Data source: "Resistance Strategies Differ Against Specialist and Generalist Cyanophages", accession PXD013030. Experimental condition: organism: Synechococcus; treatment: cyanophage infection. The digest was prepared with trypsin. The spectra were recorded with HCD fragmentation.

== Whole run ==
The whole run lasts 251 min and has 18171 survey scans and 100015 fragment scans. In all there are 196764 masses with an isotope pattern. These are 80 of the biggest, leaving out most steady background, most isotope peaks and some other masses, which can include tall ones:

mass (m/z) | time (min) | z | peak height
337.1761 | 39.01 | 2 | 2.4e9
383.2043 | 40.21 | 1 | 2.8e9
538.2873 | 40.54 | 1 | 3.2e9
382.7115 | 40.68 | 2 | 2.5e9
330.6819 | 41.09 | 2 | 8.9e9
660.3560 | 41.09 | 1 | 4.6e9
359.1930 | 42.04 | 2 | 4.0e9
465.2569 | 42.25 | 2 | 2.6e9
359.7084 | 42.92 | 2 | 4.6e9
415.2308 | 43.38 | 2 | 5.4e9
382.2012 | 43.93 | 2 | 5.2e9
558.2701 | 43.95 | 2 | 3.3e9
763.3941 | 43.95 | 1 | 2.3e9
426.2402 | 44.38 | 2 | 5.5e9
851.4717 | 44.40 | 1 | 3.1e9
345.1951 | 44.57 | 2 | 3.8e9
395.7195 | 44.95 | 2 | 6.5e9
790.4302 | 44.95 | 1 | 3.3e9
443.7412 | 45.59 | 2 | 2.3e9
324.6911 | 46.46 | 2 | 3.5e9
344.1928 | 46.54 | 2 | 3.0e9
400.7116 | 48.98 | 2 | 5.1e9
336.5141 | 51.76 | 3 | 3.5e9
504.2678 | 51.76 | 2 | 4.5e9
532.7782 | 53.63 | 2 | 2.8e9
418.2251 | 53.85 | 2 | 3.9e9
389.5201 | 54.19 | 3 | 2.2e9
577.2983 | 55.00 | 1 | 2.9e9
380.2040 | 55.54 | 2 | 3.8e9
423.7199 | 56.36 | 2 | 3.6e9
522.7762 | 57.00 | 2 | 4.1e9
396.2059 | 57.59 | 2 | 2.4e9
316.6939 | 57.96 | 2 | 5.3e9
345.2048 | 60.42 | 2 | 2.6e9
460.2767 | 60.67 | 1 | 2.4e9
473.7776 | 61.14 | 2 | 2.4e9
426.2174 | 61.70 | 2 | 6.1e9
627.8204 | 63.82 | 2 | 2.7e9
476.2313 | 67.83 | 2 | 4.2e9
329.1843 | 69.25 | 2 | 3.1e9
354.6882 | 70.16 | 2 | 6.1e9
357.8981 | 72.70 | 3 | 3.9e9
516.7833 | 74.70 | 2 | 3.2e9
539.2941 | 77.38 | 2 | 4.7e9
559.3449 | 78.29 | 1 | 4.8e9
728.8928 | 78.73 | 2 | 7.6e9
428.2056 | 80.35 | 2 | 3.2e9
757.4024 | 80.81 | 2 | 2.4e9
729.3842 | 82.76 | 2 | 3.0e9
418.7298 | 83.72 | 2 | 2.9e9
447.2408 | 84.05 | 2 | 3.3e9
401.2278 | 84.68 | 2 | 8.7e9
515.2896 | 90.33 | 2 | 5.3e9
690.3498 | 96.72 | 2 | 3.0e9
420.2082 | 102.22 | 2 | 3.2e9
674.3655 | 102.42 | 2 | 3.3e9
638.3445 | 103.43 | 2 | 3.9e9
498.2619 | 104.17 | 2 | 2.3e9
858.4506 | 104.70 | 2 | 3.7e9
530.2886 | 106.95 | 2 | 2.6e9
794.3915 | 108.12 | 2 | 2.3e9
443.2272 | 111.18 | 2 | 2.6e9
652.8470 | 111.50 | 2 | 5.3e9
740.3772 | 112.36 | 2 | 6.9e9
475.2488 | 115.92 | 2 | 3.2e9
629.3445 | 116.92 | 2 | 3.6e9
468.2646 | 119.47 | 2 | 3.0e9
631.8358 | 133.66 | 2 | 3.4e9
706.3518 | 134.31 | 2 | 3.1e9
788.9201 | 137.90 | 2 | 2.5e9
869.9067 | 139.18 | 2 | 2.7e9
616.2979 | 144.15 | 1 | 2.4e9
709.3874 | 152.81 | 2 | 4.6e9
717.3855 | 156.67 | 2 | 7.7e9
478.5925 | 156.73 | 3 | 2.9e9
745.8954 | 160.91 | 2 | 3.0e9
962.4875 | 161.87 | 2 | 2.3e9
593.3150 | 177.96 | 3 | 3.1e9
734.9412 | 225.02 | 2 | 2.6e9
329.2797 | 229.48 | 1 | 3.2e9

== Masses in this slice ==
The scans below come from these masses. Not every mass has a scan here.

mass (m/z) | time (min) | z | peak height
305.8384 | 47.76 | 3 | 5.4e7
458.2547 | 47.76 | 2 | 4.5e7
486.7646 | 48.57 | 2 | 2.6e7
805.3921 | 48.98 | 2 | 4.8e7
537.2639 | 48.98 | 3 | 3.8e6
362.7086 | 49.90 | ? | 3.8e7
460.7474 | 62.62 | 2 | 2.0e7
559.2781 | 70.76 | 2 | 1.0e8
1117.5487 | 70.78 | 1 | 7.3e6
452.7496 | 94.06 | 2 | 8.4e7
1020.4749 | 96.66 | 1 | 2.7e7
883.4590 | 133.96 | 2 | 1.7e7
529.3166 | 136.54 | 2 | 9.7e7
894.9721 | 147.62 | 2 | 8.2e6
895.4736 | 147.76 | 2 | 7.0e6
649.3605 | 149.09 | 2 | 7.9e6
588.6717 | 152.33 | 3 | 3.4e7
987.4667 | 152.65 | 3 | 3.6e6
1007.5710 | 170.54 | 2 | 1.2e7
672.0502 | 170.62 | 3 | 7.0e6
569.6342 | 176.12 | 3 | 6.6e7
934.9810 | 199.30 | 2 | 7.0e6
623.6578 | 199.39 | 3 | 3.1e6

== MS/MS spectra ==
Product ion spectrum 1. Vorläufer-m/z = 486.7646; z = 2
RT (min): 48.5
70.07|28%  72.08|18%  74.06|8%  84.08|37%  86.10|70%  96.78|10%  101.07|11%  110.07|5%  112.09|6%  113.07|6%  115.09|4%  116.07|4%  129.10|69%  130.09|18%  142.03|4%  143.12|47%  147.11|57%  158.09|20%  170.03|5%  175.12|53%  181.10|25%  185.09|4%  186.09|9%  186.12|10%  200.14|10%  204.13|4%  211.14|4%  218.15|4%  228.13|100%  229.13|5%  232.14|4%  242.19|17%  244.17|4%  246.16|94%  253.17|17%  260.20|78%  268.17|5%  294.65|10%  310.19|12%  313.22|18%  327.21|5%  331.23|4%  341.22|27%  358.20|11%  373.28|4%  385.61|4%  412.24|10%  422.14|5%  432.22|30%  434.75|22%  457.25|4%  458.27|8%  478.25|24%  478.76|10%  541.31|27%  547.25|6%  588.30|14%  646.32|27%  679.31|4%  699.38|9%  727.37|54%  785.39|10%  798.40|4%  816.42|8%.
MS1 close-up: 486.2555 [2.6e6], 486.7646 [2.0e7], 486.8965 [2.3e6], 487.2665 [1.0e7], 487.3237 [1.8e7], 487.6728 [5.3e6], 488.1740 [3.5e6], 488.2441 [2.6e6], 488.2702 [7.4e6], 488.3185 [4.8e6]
Fragment matches: {"y1": 175.12, "y2": 246.16, "y4": 432.22, "y5": 547.25, "y6": 646.32, "b2": 327.21, "b4": 541.31, "b6": 727.37, "b7": 798.40, "y1-NH3": 158.09, "y2-NH3": 229.13, "y7-NH3": 785.39, "b2-NH3": 310.19, "a1": 143.12, "a6": 699.38, "precursor-NH3 2+": 478.25, "V immonium": 72.08, "L/I immonium": 86.10, "R-NH3 immonium": 112.09}
First choice: [Carbamidomethyl]-IRVDGEAR [0.65] or other [0.35]

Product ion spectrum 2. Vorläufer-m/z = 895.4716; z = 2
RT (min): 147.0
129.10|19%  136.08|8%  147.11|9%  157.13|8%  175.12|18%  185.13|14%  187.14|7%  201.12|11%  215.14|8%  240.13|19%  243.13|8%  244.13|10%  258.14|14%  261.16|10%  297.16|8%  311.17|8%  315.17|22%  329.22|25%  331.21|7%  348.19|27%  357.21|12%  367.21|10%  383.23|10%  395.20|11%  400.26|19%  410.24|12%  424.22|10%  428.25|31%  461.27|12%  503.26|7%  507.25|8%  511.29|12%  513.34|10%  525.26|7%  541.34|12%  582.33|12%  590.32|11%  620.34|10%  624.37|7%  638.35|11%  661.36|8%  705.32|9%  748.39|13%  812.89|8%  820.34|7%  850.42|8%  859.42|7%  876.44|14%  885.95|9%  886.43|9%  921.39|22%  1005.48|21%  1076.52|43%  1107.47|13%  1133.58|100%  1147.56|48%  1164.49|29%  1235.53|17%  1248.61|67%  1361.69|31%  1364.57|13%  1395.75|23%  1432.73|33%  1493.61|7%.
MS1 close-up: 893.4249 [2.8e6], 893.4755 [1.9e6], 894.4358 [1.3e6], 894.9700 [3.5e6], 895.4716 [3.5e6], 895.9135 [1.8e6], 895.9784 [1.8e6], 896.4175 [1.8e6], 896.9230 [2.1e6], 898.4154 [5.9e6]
Fragment matches: {"y1": 175.12, "y8": 850.42, "y11": 1133.58, "b2": 215.14, "b6-H2O": 525.26, "b7-H2O": 638.35, "a2": 187.14, "precursor-H2O 2+": 885.95}
First choice: TLSGPSIPSVVASSTETR at M+1 [0.60] or other [0.40]

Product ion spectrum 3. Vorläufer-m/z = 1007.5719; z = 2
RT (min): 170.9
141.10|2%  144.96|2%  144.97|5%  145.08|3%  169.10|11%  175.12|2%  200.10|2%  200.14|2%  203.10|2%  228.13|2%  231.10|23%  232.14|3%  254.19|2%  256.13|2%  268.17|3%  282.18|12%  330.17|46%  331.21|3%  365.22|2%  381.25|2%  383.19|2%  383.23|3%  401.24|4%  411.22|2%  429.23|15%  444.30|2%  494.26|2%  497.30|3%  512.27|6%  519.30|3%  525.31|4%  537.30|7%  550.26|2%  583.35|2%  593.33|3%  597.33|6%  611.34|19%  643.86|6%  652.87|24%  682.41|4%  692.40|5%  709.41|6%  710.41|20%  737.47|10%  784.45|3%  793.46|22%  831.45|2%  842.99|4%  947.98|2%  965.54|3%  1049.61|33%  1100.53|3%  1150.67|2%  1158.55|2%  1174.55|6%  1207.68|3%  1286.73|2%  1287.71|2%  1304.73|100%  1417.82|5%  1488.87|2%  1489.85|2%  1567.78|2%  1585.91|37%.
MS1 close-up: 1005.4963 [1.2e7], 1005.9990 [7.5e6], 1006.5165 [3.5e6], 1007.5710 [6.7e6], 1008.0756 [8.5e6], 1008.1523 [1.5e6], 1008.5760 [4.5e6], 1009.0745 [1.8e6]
Fragment matches: {"y1": 175.12, "y2": 232.14, "y3": 331.21, "y4": 444.30, "y7": 737.47, "y11": 1049.61, "y11 2+": 525.31, "y13": 1207.68, "y14": 1304.73, "y14 2+": 652.87, "y15": 1417.82, "y15 2+": 709.41, "y16": 1488.87, "y17": 1585.91, "y17 2+": 793.46, "y18 2+": 842.99, "b2": 231.10, "b3": 330.17, "b4": 429.23, "b6": 597.33, "b7": 710.41, "y14-H2O": 1286.73, "y14-NH3": 1287.71, "y14-H2O 2+": 643.86, "y17-H2O 2+": 784.45, "b4-H2O": 411.22, "b7-H2O": 692.40, "a2": 203.10, "a4": 401.24, "a7": 682.41, "int. PA-CO": 141.10, "int. PA": 169.10, "int. PGT": 256.13, "int. VPA": 268.17, "int. PAL": 282.18, "int. VPAL": 381.25, "int. PALPGT": 537.30}
First choice: TEVVPALPGTPGGTPPVIVGR [0.99]

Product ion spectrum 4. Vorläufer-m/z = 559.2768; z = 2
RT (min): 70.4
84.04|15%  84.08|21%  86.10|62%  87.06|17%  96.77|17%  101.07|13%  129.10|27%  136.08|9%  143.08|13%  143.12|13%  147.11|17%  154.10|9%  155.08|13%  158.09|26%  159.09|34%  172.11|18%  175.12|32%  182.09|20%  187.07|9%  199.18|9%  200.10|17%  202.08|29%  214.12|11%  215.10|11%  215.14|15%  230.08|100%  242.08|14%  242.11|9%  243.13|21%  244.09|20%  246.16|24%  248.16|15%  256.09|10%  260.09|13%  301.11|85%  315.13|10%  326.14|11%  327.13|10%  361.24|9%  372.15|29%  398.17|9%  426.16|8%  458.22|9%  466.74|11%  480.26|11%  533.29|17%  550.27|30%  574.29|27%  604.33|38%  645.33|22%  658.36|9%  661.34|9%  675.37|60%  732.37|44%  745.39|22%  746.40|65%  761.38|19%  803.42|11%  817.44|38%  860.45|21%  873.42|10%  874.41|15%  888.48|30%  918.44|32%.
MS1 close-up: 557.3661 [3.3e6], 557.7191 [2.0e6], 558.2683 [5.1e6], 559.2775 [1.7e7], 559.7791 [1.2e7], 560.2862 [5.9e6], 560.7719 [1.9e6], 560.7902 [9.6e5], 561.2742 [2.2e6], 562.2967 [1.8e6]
Fragment matches: {"y1": 175.12, "y2": 246.16, "y5": 574.29, "y6": 645.33, "y7": 732.37, "y8": 918.44, "b2": 200.10, "y1-NH3": 158.09, "b2-H2O": 182.09, "a1": 101.07, "a2": 172.11, "precursor-H2O 2+": 550.27, "E-H2O immonium": 84.04, "W immonium": 159.09}
First choice: QAWSAAQEAR [0.90]

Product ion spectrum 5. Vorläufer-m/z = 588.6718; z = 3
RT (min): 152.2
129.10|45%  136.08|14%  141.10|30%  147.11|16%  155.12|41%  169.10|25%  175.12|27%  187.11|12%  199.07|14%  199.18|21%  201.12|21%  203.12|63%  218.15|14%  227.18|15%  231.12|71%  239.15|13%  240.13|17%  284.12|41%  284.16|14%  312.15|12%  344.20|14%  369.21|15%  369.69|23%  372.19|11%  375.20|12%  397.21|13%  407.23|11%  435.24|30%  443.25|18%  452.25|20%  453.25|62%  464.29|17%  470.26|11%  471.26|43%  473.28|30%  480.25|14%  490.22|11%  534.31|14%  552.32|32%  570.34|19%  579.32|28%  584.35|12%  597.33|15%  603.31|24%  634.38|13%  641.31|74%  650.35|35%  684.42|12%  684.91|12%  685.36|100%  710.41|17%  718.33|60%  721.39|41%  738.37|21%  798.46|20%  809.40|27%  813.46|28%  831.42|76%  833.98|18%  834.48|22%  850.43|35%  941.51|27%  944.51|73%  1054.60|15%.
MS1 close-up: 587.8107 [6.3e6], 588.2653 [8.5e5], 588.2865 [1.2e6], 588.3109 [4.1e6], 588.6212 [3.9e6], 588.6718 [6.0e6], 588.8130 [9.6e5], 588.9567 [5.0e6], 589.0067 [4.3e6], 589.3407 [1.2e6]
Fragment matches: {"y1": 175.12, "y5": 473.28, "y7": 685.36, "y8": 813.46, "y8 2+": 407.23, "y9": 941.51, "y9 2+": 471.26, "y10": 1054.60, "y11 2+": 584.35, "y15 2+": 798.46, "y16 2+": 833.98, "b2": 169.10, "b3": 284.12, "b4": 397.21, "b6": 597.33, "b7": 710.41, "b5-H2O": 480.25, "b6-H2O": 579.32, "a2": 141.10, "a4": 369.21, "y16 2+ 13C": 834.48}
First choice: PADLTVLIQKPDAGGLR [0.99]

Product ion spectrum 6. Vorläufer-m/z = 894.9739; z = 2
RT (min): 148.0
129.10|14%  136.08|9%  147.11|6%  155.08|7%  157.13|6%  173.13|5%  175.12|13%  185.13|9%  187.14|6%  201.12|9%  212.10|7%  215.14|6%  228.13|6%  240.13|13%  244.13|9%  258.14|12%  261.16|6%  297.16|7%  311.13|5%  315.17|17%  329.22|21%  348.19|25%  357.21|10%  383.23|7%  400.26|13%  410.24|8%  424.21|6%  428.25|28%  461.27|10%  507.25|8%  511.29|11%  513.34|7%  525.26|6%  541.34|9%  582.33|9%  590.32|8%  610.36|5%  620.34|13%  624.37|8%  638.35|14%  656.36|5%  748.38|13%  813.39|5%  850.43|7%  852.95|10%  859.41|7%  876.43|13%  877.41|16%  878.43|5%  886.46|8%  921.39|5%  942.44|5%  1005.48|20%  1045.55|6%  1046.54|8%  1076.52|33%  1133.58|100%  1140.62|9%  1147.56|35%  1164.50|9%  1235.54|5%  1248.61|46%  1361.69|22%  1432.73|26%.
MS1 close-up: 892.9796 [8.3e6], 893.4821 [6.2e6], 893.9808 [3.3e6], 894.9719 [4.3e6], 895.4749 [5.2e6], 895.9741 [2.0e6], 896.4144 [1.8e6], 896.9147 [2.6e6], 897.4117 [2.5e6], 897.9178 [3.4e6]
Fragment matches: {"y1": 175.12, "y8": 850.43, "y11": 1133.58, "b2": 215.14, "b7": 656.36, "b6-H2O": 525.26, "b7-H2O": 638.35, "a2": 187.14, "precursor-NH3 2+": 886.46, "int. LSG-H2O": 240.13, "int. LSG": 258.14, "int. SVVA": 357.21, "int. PSVV": 383.23}
First choice: TLSGPSIPSVVASSTETR [0.60] or other [0.40]

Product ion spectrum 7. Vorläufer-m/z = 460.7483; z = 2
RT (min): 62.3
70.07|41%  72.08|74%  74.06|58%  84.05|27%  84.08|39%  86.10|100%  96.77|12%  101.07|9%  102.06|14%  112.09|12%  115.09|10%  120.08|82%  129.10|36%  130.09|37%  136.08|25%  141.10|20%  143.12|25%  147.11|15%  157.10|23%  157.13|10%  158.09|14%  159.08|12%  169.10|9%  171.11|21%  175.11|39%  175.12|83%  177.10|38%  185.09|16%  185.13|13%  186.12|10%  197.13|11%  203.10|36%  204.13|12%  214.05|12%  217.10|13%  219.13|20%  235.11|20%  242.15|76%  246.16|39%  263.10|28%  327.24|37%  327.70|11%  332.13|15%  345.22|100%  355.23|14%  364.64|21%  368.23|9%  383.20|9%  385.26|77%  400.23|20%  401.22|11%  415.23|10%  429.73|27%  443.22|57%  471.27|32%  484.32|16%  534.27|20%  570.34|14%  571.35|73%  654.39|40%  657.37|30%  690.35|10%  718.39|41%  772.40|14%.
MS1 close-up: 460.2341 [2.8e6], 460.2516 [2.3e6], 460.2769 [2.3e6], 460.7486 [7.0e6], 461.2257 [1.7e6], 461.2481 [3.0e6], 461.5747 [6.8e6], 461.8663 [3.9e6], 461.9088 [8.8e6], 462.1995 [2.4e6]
Fragment matches: {"y1": 175.12, "y3": 385.26, "y4": 484.32, "y5": 571.35, "y6": 718.39, "b2": 203.10, "y1-NH3": 158.09, "y3-NH3": 368.23, "y6-CH4SO": 654.39, "y7-H2O 2+": 401.22, "b2-H2O": 185.09, "b3-H2O": 332.13, "a1": 74.06, "a2": 175.11, "P immonium": 70.07, "V immonium": 72.08, "L/I immonium": 86.10, "R-NH3 immonium": 112.09}
First choice: TTM[Oxidation]SVPLR [0.99]

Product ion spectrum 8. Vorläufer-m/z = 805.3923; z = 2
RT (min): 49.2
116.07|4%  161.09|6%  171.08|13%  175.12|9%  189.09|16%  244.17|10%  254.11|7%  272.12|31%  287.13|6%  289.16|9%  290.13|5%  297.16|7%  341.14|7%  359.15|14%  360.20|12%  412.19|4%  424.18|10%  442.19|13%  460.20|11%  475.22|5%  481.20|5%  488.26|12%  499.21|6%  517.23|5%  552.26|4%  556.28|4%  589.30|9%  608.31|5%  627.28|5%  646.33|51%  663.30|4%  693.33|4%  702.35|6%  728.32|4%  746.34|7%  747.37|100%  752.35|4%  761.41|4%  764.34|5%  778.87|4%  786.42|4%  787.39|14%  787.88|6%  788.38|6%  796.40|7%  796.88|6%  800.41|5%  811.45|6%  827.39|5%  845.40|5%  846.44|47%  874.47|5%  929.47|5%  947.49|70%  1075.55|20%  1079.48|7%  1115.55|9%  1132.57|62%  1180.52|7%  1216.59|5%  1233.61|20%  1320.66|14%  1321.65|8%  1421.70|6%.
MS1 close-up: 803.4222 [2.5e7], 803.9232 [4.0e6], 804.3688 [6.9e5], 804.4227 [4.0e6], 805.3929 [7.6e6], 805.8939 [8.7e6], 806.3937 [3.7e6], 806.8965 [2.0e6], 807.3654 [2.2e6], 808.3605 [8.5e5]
Fragment matches: {"y1": 175.12, "y2": 289.16, "y3": 360.20, "y4": 488.26, "y5": 589.30, "y6": 646.33, "y7": 747.37, "y8": 846.44, "y9": 947.49, "y10": 1075.55, "y11": 1132.57, "y12": 1233.61, "y13": 1320.66, "y14": 1421.70, "b2": 189.09, "b3": 290.13, "b7": 663.30, "b8": 764.34, "y9-H2O": 929.47, "y11-NH3": 1115.55, "y12-NH3": 1216.59, "y12-H2O 2+": 608.31, "y14-H2O 2+": 702.35, "b2-H2O": 171.08, "b3-H2O": 272.12, "b4-H2O": 359.15, "b5-H2O": 460.20, "b6-H2O": 517.23, "b8-H2O": 746.34, "b9-H2O": 845.40, "a2": 161.09, "precursor-NH3 2+": 796.88, "int. TGQ": 287.13}
First choice: STTSTGQTVTGTQANR [0.99]

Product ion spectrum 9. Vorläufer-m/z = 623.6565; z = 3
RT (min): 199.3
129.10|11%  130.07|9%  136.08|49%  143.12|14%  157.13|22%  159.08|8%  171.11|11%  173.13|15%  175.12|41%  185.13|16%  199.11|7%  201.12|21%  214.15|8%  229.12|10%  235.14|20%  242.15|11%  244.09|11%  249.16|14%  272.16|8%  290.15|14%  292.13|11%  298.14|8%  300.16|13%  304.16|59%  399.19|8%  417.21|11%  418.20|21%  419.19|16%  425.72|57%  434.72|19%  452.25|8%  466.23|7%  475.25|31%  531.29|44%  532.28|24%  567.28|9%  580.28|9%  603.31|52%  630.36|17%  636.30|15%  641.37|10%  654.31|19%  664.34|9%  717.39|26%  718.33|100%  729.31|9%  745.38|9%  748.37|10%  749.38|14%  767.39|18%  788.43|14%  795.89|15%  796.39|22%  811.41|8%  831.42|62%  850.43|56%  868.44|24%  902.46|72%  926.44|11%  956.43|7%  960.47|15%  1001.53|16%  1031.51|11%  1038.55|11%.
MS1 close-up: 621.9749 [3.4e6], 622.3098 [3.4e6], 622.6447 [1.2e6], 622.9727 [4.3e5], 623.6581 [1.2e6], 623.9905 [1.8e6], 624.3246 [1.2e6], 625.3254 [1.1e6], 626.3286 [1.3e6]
Fragment matches: {"y1": 175.12, "y2": 304.16, "y3": 419.19, "y4": 532.28, "y5": 603.31, "y6": 718.33, "y7": 831.42, "y8": 902.46, "y9": 1001.53, "b2": 199.11, "b4": 399.19, "b6": 567.28, "b7": 654.31, "b8": 767.39, "b9": 868.44, "b11": 1038.55, "b7-H2O": 636.30, "b8-H2O": 749.38, "b9-H2O": 850.43, "a2": 171.11, "a3": 300.16, "int. AI-CO": 157.13, "int. AS": 159.08, "int. SL-CO": 173.13, "int. AI": 185.13, "int. SL": 201.12, "int. ID": 229.12, "int. ASL": 272.16, "int. PEA": 298.14, "int. PEAPA": 466.23}
First choice: TPEAPASLTVAIDALDER [0.98]

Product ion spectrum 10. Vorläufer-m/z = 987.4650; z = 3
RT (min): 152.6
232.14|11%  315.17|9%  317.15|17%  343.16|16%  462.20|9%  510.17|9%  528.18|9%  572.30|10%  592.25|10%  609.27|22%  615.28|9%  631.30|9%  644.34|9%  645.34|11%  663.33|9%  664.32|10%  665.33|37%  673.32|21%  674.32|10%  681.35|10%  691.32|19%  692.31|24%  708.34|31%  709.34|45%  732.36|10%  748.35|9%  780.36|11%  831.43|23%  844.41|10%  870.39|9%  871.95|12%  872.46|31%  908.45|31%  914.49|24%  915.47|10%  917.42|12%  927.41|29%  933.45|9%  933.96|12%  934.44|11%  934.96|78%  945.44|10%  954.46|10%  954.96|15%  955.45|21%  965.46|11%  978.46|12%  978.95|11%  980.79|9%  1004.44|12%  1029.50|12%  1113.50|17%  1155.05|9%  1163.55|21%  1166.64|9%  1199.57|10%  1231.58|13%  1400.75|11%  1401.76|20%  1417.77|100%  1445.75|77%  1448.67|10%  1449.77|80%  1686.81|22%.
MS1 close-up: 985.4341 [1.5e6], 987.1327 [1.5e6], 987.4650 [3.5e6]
Fragment matches: {"y6": 665.33, "y7": 780.36, "y8": 917.42, "y9": 1004.44, "y13": 1448.67, "y20 2+": 1163.55, "b6-H2O": 615.28, "b12-H2O 2+": 673.32, "precursor-CH4SO 3+": 965.46, "precursor-H2O 3+": 980.79}
First choice: EALM[Oxidation]TAPNHPWVFETTLSHDPGSNYK at M+2 [0.60] or other [0.40]

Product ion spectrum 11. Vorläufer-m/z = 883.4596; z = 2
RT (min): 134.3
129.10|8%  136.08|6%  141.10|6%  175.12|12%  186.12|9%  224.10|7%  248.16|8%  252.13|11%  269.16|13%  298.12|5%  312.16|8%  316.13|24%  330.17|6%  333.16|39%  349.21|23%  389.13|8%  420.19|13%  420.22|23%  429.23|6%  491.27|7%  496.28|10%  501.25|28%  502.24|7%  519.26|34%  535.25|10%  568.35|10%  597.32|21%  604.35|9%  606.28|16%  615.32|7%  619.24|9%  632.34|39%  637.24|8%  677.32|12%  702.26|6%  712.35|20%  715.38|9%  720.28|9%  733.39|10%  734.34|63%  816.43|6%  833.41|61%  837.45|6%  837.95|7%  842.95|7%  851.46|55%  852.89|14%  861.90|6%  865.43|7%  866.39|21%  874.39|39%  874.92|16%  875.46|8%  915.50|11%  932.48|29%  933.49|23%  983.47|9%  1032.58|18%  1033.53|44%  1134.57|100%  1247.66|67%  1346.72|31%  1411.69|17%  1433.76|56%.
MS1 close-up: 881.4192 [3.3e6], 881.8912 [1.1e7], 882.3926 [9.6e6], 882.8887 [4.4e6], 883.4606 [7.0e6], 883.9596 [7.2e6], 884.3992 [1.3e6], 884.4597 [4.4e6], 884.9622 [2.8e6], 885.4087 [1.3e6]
Fragment matches: {"y1": 175.12, "y4": 420.22, "y5": 535.25, "y6": 606.28, "y7": 677.32, "y8": 734.34, "y9": 833.41, "y10": 932.48, "y11": 1033.53, "y12": 1134.57, "y13": 1247.66, "b2": 333.16, "b3": 420.19, "b4": 519.26, "b5": 632.34, "b6": 733.39, "b8": 933.49, "b9": 1032.58, "b2-CH4SO": 269.16, "b2-NH3": 316.13, "b4-H2O": 501.25, "b5-CH4SO": 568.35, "b5-NH3": 615.32, "b6-H2O": 715.38, "b7-H2O": 816.43, "b8-H2O": 915.50, "a4": 491.27, "a5": 604.35, "precursor-CH4SO 2+": 851.46}
First choice: [Carbamidomethyl]-M[Oxidation]KSVITTVVGAADSASR [0.45] or M[Oxidation]K[Carbamidomethyl]SVITTVVGAADSASR [0.30] or other [0.25]

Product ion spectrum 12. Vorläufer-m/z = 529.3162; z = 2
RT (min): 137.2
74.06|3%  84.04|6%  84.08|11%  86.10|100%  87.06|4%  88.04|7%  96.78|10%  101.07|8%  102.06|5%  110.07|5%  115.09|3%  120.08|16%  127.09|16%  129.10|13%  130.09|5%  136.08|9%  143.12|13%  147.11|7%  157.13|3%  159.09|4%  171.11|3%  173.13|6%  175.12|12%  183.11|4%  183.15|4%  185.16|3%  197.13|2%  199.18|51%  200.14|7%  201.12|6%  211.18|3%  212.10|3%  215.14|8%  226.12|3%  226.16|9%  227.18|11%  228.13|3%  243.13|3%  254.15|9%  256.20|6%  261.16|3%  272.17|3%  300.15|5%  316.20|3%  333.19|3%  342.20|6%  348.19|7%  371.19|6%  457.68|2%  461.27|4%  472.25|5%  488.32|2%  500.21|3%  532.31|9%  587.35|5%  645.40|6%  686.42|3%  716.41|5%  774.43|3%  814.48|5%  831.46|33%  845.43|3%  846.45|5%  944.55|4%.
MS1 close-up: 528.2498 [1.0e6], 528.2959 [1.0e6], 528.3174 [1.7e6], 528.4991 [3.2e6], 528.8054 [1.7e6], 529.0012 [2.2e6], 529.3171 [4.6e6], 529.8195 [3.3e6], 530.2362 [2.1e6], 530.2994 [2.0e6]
Fragment matches: {"y1": 147.11, "y4": 348.19, "y5": 461.27, "y6": 532.31, "y7": 645.40, "y9": 831.46, "y10": 944.55, "b2": 227.18, "b3": 342.20, "y1-H2O": 129.10, "y1-NH3": 130.09, "a2": 199.18, "int. LG-CO": 143.12, "int. LG": 171.11, "int. LGG": 228.13, "int. IDA": 300.15, "int. DALA": 371.19, "K-NH3 immonium": 84.08, "L/I immonium": 86.10, "D immonium": 88.04}
First choice: LIDALALGGSK [0.99]

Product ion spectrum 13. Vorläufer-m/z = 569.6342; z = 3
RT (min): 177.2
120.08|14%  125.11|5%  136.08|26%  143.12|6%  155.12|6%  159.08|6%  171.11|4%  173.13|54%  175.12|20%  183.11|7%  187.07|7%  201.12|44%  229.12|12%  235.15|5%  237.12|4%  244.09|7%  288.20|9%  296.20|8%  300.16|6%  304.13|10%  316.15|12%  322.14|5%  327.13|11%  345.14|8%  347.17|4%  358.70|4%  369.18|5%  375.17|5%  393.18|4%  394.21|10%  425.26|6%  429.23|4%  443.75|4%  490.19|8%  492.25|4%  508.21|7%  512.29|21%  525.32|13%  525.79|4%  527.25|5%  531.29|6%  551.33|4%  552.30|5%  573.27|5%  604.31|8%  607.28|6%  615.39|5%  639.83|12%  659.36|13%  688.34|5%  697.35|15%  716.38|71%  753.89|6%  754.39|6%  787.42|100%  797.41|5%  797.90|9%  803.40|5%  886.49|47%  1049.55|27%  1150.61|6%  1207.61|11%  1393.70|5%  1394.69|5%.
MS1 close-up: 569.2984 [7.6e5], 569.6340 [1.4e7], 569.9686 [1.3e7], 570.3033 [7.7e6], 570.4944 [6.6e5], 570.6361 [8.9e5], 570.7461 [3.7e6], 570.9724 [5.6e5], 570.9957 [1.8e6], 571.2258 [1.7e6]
Fragment matches: no ion series assigned
First choice: none found

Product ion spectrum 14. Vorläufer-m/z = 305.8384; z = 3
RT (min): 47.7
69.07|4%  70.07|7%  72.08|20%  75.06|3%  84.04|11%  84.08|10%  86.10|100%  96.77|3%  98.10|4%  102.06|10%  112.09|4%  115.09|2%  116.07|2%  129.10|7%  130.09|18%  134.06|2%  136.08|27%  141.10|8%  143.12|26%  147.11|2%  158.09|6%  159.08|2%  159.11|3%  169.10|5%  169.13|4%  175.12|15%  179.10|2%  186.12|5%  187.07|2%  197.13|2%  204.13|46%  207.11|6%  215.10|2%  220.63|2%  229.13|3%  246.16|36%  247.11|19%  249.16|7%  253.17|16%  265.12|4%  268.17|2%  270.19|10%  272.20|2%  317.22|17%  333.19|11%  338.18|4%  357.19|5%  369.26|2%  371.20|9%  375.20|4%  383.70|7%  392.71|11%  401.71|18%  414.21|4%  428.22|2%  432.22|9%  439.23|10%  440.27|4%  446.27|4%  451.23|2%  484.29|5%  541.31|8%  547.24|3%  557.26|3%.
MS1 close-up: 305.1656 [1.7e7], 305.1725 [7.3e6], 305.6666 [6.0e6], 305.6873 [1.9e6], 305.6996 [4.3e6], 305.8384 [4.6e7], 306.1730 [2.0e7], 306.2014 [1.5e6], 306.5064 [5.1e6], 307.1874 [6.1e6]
Fragment matches: {"y1": 175.12, "y2": 246.16, "y3": 375.20, "y4": 432.22, "y5": 547.24, "y7 2+": 401.71, "b2": 270.19, "b3": 369.26, "b4": 484.29, "b5": 541.31, "b7 2+": 371.20, "y1-NH3": 158.09, "y2-NH3": 229.13, "y3-H2O": 357.19, "y3-H2O 2+": 179.10, "y4-H2O": 414.21, "y7-H2O 2+": 392.71, "b2-NH3": 253.17, "int. GE-CO": 159.08, "int. GE": 187.07, "int. VD": 215.10, "int. RVDG": 428.22, "V immonium": 72.08, "E-H2O immonium": 84.04, "L/I immonium": 86.10, "E immonium": 102.06, "R-NH3 immonium": 112.09}
First choice: IRVDGEAR [0.99]

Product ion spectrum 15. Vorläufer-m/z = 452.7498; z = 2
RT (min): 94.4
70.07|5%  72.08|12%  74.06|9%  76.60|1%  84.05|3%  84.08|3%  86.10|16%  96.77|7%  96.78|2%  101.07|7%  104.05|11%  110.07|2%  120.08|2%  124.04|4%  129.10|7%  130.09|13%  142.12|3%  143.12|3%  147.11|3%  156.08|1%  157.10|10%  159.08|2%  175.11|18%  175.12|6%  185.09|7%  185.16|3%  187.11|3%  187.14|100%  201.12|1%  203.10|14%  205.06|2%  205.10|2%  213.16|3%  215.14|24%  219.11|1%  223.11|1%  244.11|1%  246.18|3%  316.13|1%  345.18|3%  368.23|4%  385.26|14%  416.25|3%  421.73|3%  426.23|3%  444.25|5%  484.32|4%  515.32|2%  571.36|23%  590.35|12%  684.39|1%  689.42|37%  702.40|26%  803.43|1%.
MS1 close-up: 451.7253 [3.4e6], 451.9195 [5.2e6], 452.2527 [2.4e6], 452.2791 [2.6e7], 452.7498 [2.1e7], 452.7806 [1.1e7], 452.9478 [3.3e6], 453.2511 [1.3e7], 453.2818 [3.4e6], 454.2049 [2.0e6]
Compared with scan 7, this peptide measures about 16.00 Da lighter. The peaks in common include scan 7's b2, y1, y3, y4 and y5. Shifted by that mass: that scan's y6 to 702.40.
Fragment matches: {"y1": 175.12, "y3": 385.26, "y4": 484.32, "y5": 571.36, "y6": 702.40, "b2": 203.10, "y3-NH3": 368.23, "y6-H2O": 684.39, "b2-H2O": 185.09, "b3-H2O": 316.13, "a1": 74.06, "a2": 175.11, "P immonium": 70.07, "V immonium": 72.08, "L/I immonium": 86.10, "M immonium": 104.05}
First choice: TTMSVPLR [0.99]

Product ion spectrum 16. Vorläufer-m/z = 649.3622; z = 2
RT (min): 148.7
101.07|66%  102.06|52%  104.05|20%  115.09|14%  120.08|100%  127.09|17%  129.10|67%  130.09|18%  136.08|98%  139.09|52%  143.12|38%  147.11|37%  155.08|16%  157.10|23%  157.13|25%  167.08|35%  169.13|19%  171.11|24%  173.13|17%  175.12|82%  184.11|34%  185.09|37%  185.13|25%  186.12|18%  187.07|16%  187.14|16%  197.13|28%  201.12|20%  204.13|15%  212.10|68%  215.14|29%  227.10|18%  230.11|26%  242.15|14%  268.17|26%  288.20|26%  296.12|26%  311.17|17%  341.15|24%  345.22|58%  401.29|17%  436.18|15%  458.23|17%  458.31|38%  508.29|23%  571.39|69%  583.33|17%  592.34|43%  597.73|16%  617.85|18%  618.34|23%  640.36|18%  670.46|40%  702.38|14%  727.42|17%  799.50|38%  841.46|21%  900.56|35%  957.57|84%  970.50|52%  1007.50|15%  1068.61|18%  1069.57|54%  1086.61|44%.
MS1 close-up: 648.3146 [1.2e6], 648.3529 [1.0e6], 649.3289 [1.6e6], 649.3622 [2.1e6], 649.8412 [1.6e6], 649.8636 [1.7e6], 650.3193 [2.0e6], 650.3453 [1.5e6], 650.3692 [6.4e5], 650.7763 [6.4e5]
Fragment matches: {"y1": 175.12, "y2": 288.20, "y3": 345.22, "y4": 458.31, "y5": 571.39, "y6": 670.46, "y7": 799.50, "y8": 900.56, "y9": 957.57, "y10": 1086.61, "y11 2+": 592.34, "b2": 212.10, "b3": 341.15, "y10-H2O": 1068.61, "y11-H2O 2+": 583.33, "a2": 184.11, "E immonium": 102.06}
First choice: [Carbamidomethyl]-GPEGTEVILGLR [0.75] or other [0.25]

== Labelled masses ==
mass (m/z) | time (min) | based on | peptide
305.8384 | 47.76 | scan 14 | IRVDGEAR
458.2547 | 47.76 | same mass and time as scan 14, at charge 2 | IRVDGEAR
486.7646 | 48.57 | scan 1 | [Carbamidomethyl]-IRVDGEAR (uncertain)
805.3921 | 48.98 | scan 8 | STTSTGQTVTGTQANR
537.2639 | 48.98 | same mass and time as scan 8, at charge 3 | STTSTGQTVTGTQANR
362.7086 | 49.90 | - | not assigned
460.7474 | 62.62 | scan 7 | TTM[Oxidation]SVPLR
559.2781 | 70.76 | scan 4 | QAWSAAQEAR
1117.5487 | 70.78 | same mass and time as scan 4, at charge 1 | QAWSAAQEAR
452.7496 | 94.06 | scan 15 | TTMSVPLR
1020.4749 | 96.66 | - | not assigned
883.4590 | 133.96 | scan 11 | [Carbamidomethyl]-M[Oxidation]KSVITTVVGAADSASR (only a guess)
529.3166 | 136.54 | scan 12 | LIDALALGGSK
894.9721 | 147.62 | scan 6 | TLSGPSIPSVVASSTETR (uncertain)
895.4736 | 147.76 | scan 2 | TLSGPSIPSVVASSTETR at M+1 (uncertain)
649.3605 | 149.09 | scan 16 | [Carbamidomethyl]-GPEGTEVILGLR (uncertain)
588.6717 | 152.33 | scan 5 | PADLTVLIQKPDAGGLR
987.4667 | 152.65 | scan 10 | EALM[Oxidation]TAPNHPWVFETTLSHDPGSNYK at M+2 (uncertain)
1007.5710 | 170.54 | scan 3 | TEVVPALPGTPGGTPPVIVGR
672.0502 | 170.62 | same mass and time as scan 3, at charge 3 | TEVVPALPGTPGGTPPVIVGR
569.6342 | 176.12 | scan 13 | not assigned
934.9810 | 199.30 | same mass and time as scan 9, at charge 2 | TPEAPASLTVAIDALDER
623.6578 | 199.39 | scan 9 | TPEAPASLTVAIDALDER